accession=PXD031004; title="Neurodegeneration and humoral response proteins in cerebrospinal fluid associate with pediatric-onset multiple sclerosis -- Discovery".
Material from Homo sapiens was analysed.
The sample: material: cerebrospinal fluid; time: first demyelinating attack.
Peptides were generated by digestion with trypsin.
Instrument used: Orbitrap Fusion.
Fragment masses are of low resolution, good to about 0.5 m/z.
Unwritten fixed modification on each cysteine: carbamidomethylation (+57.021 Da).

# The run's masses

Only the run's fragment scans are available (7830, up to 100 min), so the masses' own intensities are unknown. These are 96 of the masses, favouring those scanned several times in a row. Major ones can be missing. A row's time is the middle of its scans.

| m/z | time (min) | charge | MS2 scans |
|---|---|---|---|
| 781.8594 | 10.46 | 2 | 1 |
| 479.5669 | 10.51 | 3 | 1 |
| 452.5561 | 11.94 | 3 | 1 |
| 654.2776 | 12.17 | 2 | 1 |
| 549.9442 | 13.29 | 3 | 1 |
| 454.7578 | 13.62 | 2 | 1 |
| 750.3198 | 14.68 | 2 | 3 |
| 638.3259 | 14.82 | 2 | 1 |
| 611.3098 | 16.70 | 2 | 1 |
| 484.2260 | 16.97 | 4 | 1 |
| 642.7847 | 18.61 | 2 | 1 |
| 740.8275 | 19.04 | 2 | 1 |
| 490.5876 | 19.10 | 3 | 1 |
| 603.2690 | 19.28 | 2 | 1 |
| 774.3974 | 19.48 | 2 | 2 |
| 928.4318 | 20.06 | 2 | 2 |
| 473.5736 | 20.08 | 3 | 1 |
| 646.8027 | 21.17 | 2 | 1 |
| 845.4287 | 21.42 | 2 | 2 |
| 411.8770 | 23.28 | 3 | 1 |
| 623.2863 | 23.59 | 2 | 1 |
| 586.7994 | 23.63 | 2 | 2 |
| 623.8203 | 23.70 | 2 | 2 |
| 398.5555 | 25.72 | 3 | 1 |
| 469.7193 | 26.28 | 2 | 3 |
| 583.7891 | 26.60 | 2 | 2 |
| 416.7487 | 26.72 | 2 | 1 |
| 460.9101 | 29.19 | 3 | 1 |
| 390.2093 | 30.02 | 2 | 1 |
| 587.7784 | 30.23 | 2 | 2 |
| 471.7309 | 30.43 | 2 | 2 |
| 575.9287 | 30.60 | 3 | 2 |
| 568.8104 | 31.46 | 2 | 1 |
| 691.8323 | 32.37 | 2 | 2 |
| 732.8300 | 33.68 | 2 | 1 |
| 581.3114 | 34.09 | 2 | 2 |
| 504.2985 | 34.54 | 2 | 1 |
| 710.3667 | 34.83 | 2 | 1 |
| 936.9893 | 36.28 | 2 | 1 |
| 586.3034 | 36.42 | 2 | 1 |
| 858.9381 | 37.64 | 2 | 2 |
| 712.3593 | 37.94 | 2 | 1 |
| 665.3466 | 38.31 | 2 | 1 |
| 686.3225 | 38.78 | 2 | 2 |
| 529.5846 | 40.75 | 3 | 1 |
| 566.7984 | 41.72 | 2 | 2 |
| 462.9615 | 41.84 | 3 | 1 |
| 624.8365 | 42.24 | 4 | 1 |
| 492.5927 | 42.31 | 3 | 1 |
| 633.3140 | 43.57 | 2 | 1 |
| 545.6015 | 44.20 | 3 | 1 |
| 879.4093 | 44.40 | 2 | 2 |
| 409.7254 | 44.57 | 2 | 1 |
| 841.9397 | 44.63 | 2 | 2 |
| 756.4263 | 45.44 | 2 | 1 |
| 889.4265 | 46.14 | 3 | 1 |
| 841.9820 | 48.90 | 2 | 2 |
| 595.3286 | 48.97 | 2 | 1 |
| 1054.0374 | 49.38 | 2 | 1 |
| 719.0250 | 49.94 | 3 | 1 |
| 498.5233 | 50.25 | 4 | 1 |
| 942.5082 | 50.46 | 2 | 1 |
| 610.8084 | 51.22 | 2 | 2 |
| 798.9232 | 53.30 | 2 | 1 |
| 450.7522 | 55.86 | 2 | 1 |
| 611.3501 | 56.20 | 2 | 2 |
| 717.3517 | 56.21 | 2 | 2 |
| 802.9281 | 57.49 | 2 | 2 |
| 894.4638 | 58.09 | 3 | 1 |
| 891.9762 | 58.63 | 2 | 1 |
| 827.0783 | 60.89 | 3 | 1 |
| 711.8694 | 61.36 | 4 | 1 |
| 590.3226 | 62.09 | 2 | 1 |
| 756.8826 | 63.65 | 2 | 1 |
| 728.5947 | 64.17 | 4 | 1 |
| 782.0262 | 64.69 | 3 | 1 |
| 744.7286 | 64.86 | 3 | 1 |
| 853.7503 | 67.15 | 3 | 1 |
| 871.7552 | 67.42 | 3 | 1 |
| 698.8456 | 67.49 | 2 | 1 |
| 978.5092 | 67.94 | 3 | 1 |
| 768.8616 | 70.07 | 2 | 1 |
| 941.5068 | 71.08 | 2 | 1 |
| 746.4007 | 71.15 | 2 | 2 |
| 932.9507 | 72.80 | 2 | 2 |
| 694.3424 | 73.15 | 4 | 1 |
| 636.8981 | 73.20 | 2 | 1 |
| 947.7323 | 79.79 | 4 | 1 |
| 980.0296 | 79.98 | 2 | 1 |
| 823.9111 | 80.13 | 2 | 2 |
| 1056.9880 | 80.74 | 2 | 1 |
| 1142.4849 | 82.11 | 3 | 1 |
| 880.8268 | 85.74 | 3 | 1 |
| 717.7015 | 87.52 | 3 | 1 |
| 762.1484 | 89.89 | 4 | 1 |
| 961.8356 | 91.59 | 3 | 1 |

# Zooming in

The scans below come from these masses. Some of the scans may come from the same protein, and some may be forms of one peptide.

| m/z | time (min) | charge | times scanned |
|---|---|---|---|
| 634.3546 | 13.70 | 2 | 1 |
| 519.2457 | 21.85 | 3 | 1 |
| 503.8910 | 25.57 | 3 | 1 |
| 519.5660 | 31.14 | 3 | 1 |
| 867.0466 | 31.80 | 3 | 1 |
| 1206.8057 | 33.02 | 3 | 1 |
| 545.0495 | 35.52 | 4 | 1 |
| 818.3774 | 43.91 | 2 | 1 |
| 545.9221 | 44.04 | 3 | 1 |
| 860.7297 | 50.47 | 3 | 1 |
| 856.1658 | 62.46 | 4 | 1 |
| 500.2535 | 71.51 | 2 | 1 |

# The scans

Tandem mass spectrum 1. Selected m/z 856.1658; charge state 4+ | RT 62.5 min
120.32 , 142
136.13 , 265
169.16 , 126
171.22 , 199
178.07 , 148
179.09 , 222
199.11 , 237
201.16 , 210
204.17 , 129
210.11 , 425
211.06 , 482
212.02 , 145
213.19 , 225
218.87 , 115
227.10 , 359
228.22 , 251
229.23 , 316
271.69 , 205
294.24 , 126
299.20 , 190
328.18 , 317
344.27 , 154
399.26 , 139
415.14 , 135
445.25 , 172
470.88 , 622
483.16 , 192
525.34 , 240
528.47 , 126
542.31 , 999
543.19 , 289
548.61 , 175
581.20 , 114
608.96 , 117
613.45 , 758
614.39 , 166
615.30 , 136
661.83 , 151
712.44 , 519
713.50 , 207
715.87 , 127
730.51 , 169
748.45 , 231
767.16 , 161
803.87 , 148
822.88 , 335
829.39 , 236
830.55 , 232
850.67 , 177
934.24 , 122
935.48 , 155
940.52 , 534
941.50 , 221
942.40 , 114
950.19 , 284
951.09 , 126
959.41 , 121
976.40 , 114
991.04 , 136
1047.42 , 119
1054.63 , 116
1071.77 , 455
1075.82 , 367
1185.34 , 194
Candidate sequences:
#1 VQALNDMGFAPEPAVVM(+15.99)GHSGEDLPMVAPGNVR (prob. 90%)
Assignments: 445.25: y4+, 542.31: y5+, 271.69: y5++, 613.45: y6+, 712.44: y7+, 940.52: y9+, 470.88: y9++, 299.20: b3+, 829.39: b8+, 976.40: b9+, 1047.42: b10+, 1185.34: b23++, 525.34: y5-NH3+, 210.11: b2-H2O+, 959.41: b9-NH3+, 991.04: y19++ or b19++, 543.19: y5+ isotope, 614.39: y6+ isotope, 713.50: y7+ isotope

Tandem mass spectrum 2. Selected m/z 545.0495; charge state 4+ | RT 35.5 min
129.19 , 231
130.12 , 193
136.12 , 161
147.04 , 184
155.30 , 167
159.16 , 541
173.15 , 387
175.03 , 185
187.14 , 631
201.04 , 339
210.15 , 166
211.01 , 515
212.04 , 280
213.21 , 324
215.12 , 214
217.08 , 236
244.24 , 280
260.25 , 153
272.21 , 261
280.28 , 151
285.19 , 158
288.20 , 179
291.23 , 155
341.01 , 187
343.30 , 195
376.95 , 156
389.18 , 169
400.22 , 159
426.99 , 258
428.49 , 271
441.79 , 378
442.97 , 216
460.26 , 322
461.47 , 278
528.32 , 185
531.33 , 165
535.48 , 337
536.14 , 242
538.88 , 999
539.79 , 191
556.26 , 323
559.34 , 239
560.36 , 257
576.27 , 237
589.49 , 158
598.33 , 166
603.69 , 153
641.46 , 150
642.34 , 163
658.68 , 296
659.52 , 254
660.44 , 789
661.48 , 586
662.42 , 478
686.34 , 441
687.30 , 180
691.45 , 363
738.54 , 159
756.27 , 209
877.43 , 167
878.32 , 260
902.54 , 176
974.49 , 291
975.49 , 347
Candidate sequences:
#1 AEASATLTVQEPPHFVVKPR (prob. 99%)
Assignments: 175.03: y1+, 400.22: y3+, 598.33: y5+, 441.79: y7++, 538.88: y9++, 603.69: y10++, 201.04: b2+, 531.33: b6+, 173.15: a2+, 244.24: a3+, 272.21: y2+ or b3+

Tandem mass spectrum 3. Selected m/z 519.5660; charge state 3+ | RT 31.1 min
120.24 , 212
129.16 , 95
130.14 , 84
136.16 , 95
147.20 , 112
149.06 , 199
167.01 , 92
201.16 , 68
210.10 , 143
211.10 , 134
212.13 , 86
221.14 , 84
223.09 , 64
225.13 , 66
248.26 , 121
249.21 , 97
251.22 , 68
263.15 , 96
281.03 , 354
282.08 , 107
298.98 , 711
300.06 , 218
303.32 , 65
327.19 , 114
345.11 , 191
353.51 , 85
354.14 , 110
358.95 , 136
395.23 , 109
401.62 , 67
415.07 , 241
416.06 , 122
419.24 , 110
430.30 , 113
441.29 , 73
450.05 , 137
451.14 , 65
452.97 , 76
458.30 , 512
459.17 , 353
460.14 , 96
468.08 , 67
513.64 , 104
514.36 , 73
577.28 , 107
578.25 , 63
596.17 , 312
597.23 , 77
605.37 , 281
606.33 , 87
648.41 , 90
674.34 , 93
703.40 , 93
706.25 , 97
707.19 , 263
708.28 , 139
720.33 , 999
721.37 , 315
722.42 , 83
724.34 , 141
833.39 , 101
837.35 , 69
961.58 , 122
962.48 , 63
Candidate sequences:
#1 LSEM(+15.99)QDLEETM(+15.99)AK (prob. 99%)
Assignments: 147.20: y1+, 724.34: y6+, 837.35: y7+, 419.24: y7++, 605.37: b5+, 303.32: b5++, 720.33: b6+, 833.39: b7+, 129.16: y1-H2O+, 577.28: y5-H2O+ or a5+, 706.25: b12++ or y6-H2O+, 513.64: prec-H2O+++, 606.33: b5+ isotope, 721.37: b6+ isotope

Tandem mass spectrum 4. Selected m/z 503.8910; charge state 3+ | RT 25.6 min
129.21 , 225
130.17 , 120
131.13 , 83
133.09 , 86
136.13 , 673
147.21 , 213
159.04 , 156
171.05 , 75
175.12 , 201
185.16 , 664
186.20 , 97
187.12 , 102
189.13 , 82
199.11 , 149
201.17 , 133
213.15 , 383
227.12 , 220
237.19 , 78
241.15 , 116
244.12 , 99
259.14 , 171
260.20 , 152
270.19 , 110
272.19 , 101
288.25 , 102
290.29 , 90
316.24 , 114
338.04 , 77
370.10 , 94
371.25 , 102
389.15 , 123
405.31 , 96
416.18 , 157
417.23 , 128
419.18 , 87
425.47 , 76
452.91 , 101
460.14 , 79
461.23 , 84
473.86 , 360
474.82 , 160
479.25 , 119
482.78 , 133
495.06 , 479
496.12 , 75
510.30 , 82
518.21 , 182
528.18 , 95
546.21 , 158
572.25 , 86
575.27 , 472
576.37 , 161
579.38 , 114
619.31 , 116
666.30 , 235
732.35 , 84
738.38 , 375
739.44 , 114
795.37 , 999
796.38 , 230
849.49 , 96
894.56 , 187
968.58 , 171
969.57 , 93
Candidate sequences:
#1 ASEEEPEYGEEIK (prob. 99%)
Assignments: 147.21: y1+, 575.27: y5+, 738.38: y6+, 482.78: y8++, 159.04: b2+, 546.21: b5+, 371.25: y3-H2O+, 425.47: y7-H2O++, 473.86: y8-H2O++, 528.18: b5-H2O+, 288.25: y5++ or b3+, 389.15: y3+ or a4+, 518.21: y4+ or a5+, 136.13: imm(Y), 576.37: y5+ isotope, 739.44: y6+ isotope

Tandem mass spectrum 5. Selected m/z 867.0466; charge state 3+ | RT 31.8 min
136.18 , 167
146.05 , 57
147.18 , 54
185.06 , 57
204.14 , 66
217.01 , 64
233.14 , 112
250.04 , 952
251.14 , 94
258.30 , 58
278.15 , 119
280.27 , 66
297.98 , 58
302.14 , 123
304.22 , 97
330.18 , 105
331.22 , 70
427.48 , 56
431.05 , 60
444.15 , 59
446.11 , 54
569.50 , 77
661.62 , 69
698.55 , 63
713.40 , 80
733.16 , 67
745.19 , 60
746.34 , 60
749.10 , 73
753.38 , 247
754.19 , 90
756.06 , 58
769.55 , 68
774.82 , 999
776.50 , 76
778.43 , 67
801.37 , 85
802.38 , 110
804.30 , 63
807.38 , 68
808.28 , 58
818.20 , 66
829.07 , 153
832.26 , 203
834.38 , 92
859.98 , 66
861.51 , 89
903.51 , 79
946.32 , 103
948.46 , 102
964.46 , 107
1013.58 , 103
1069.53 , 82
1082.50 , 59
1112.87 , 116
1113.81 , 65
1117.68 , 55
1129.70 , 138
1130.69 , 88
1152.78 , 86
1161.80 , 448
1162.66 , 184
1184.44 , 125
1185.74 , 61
Candidate sequences:
#1 NYPSLELDKM(+15.99)AHGYGEESEEER (prob. 99%)
Assignments: 304.22: y2+, 778.43: y6+, 964.46: y8+, 1184.44: y10+, 661.62: y11++, 834.38: y14++, 948.46: y16++, 1069.53: y18++, 713.40: y18+++, 1112.87: y19++, 1161.80: y20++, 774.82: y20+++, 278.15: b2+, 946.32: y8-H2O+, 1152.78: y20-H2O++, 444.15: b4-H2O+, 250.04: a2+, 136.18: imm(Y)

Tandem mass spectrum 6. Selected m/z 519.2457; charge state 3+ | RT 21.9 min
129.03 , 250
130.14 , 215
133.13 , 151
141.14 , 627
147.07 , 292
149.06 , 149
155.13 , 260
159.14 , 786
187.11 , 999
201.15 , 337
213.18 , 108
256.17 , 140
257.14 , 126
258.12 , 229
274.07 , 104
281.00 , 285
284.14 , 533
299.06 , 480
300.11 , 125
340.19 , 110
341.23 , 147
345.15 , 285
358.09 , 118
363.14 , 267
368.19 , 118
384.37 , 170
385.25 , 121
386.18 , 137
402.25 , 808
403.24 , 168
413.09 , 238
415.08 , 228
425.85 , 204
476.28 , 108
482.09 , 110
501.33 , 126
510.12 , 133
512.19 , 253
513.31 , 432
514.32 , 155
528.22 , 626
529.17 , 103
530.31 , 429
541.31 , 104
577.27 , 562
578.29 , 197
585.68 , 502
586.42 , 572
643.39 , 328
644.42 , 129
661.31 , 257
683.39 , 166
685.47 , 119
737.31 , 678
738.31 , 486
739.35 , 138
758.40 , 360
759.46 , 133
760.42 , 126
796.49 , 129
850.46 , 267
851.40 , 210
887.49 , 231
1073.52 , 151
Candidate sequences:
#1 GEAGAPGEEDIQGPTK (prob. 99%)
Assignments: 147.07: y1+, 345.15: y3+, 402.25: y4+, 530.31: y5+, 643.39: y6+, 758.40: y7+, 887.49: y8+, 1073.52: y10+, 585.68: y11++, 685.47: y14++, 187.11: b2+, 258.12: b3+, 386.18: b5+, 368.19: b5-H2O+, 159.14: a2+, 403.24: y4+ isotope, 644.42: y6+ isotope, 759.46: y7+ isotope

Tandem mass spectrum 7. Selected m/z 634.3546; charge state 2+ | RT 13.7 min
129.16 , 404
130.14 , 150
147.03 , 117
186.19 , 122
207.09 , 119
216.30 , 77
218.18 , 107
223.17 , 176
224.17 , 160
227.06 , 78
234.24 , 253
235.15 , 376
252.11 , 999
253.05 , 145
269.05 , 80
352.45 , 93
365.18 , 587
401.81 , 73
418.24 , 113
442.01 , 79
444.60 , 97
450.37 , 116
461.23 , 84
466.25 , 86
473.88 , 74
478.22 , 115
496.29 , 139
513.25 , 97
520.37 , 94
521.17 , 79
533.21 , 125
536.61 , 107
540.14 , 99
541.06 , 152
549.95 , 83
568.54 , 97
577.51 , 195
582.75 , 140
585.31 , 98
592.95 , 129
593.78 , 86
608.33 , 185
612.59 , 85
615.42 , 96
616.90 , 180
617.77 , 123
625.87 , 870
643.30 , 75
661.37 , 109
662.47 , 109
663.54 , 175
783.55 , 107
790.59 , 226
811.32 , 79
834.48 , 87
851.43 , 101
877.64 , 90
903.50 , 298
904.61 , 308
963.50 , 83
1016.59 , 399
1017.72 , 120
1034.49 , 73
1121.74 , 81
Candidate sequences:
#1 NHIIKDQ(+0.98)LASK (prob. 80%)
#2 anything else (prob. 20%)
Assignments: 147.03: y1+, 234.24: y2+, 418.24: y4+, 662.47: y6+, 903.50: y8+, 1016.59: y9+, 577.51: y10++, 252.11: b2+, 365.18: b3+, 478.22: b4+, 963.50: b8+, 1034.49: b9+, 129.16: y1-H2O+, 235.15: b2-NH3+, 461.23: b4-NH3+, 450.37: a4+, 1017.72: y9+ isotope

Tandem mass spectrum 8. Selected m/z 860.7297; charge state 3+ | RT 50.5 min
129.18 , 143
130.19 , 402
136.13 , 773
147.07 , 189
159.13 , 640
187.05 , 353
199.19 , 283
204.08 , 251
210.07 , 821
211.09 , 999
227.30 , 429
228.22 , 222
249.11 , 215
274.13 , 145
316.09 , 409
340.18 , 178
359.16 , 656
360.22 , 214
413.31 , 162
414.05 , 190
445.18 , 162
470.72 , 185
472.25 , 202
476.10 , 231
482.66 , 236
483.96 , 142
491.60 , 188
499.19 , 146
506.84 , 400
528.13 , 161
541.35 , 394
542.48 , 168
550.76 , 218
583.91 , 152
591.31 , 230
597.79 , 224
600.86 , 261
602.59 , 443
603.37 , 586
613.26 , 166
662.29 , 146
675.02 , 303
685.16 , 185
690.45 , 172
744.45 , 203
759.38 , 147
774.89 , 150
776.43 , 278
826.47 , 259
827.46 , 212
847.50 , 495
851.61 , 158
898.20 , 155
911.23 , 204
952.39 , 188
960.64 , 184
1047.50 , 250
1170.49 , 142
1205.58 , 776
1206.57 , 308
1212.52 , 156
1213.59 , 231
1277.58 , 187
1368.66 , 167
Candidate sequences:
#1 ERADEPQWSLYPSDSQ(+0.98)VSEEVK (prob. 80%)
#2 anything else (prob. 20%)
Assignments: 147.07: y1+, 591.31: y5+, 690.45: y6+, 1205.58: y11+, 603.37: y11++, 1368.66: y12+, 685.16: y12++, 472.25: b4+, 826.47: b7+, 414.05: b7++, 506.84: b8++, 1212.52: b10+, 129.18: y1-H2O+, 340.18: b3-NH3+, 136.13: imm(Y), 159.13: imm(W), 1206.57: y11+ isotope

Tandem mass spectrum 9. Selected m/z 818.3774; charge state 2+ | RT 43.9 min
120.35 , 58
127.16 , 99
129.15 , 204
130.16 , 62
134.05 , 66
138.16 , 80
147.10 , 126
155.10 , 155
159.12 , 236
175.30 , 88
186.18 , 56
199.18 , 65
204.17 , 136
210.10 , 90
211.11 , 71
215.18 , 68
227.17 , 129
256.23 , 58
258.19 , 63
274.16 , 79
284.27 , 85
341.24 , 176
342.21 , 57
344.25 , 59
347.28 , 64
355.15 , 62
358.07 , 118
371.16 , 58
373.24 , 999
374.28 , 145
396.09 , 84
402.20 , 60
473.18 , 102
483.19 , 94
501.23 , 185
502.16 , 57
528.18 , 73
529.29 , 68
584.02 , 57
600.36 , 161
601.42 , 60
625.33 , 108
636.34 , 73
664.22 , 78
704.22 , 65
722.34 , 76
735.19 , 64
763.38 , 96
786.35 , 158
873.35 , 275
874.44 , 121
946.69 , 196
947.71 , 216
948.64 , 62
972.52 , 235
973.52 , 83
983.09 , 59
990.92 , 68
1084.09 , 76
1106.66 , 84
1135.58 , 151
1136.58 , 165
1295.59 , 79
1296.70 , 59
Candidate sequences:
#1 GPWCYVSGEAGVPEK (prob. 99%)
Assignments: 147.10: y1+, 373.24: y3+, 529.29: y5+, 600.36: y6+, 786.35: y8+, 873.35: y9+, 972.52: y10+, 1135.58: y11+, 1295.59: y12+, 155.10: b2+, 341.24: b3+, 501.23: b4+, 664.22: b5+, 763.38: b6+, 129.15: y1-H2O+, 258.19: y2-H2O+, 355.15: y3-H2O+, 483.19: b4-H2O+, 127.16: a2+, 473.18: a4+, 636.34: a5+, 159.12: imm(W), 374.28: y3+ isotope, 502.16: b4+ isotope, 601.42: y6+ isotope, 874.44: y9+ isotope, 973.52: y10+ isotope, 1296.70: y12+ isotope

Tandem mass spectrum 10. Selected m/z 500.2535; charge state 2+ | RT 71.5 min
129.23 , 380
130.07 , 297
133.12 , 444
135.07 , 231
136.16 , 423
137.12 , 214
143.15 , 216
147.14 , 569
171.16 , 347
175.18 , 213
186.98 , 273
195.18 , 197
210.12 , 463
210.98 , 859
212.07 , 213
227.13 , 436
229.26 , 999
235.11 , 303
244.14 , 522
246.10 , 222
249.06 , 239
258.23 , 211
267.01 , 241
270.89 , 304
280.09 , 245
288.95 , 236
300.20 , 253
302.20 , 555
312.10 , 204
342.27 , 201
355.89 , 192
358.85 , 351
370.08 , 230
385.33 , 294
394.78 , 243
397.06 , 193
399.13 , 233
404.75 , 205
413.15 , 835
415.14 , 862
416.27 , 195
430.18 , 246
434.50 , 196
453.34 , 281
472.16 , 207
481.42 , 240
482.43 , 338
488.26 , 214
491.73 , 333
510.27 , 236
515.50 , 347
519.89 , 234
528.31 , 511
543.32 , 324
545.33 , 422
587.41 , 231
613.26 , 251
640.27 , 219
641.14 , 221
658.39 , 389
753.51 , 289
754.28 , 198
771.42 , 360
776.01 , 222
Candidate sequences:
#1 (-17.03)-QVTTPDVEK (prob. 95%)
Assignments: 147.14: y1+, 587.41: y5+, 210.98: b2+, 312.10: b3+, 413.15: b4+, 510.27: b5+, 472.16: y4-H2O+

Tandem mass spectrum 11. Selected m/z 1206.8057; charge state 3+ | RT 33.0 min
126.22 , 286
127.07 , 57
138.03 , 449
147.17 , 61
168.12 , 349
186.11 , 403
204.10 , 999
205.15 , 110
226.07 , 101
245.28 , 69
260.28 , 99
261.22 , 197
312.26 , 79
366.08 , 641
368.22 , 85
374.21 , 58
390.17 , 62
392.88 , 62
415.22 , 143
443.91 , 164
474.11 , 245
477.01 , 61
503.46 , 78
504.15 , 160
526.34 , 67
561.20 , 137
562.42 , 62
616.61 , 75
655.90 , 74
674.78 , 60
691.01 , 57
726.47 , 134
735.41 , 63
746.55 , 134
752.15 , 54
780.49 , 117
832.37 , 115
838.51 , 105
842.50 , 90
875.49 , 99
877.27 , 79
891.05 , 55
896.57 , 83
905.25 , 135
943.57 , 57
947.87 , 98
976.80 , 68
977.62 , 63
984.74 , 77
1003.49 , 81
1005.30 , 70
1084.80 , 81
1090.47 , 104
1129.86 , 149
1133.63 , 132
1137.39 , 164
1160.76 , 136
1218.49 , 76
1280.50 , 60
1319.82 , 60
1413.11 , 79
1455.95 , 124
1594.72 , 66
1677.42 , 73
Candidate sequences:
#1 MQEDEFDQGNQEQEDNSNAEM(+15.99)EEENASNVNK (prob. 90%)
Assignments: 147.17: y1+, 261.22: y2+, 474.11: y4+, 561.20: y5+, 746.55: y7+, 875.49: y8+, 1133.63: y10+, 1280.50: y11+, 1594.72: y14+, 1084.80: y19++, 260.28: b2+, 504.15: b4+, 780.49: b6+, 726.47: b12++, 832.37: y15-H2O++, 877.27: b7-H2O+, 1005.30: b8-H2O+

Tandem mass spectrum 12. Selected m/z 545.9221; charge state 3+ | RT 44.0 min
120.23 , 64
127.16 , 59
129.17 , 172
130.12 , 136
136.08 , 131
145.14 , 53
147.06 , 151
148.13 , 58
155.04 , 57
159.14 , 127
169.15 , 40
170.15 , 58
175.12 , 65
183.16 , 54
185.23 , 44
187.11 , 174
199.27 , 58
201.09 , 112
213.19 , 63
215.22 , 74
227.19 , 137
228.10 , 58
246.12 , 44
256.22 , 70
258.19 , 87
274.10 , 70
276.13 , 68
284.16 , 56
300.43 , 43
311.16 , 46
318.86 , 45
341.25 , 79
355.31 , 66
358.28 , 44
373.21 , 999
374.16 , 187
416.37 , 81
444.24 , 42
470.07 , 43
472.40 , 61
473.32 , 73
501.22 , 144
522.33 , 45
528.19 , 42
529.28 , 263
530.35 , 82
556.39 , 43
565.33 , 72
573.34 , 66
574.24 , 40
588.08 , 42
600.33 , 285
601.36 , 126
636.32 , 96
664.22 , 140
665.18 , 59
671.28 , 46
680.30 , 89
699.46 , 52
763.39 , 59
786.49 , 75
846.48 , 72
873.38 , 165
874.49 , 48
The same neutral mass as scan 9, in a different charge state and at about the same time. Shared peaks include scan 9's b5+, b6+, y1+, y3+, y5+, y6+, y8+ and y9+.
Candidate sequences:
#1 GPWCYVSGEAGVPEK (prob. 99%)
Assignments: 147.06: y1+, 276.13: y2+, 373.21: y3+, 187.11: y3++, 472.40: y4+, 529.28: y5+, 600.33: y6+, 786.49: y8+, 873.38: y9+, 155.04: b2+, 341.25: b3+, 501.22: b4+, 664.22: b5+, 763.39: b6+, 129.17: y1-H2O+, 258.19: y2-H2O+, 127.16: a2+, 136.08: imm(Y), 159.14: imm(W), 374.16: y3+ isotope, 530.35: y5+ isotope, 601.36: y6+ isotope, 665.18: b5+ isotope, 874.49: y9+ isotope

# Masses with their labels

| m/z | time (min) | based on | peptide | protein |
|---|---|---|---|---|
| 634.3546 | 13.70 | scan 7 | NHIIKDQ(+0.98)LASK (uncertain) | TGFBI, if the peptide is right |
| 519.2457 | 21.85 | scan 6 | GEAGAPGEEDIQGPTK | CHGB |
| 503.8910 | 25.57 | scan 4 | ASEEEPEYGEEIK | CHGB |
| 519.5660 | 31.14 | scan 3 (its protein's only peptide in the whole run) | LSEM(+15.99)QDLEETM(+15.99)AK | CEP135 (rests on one peptide) |
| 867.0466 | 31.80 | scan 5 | NYPSLELDKM(+15.99)AHGYGEESEEER | CHGB |
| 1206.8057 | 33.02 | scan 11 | MQEDEFDQGNQEQEDNSNAEM(+15.99)EEENASNVNK | SPARCL1 |
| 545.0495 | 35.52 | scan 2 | AEASATLTVQEPPHFVVKPR | ROBO1 |
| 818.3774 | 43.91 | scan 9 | GPWCYVSGEAGVPEK | PIK3IP1 |
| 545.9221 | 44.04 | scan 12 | GPWCYVSGEAGVPEK | PIK3IP1 |
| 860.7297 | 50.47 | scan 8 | ERADEPQWSLYPSDSQ(+0.98)VSEEVK (uncertain) | CHGB, if the peptide is right |
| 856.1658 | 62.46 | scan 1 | VQALNDMGFAPEPAVVM(+15.99)GHSGEDLPMVAPGNVR | NRCAM |
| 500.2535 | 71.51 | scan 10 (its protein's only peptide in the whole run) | (-17.03)-QVTTPDVEK | PAX3 (rests on one peptide) |

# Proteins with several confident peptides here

- Scans 4, 5 and 6: 3 peptides of Secretogranin-1 (CHGB, P05060). These scans cover residues 102-117, 334-346 and 388-409 of its 677 residues. Scan 8 may belong here too.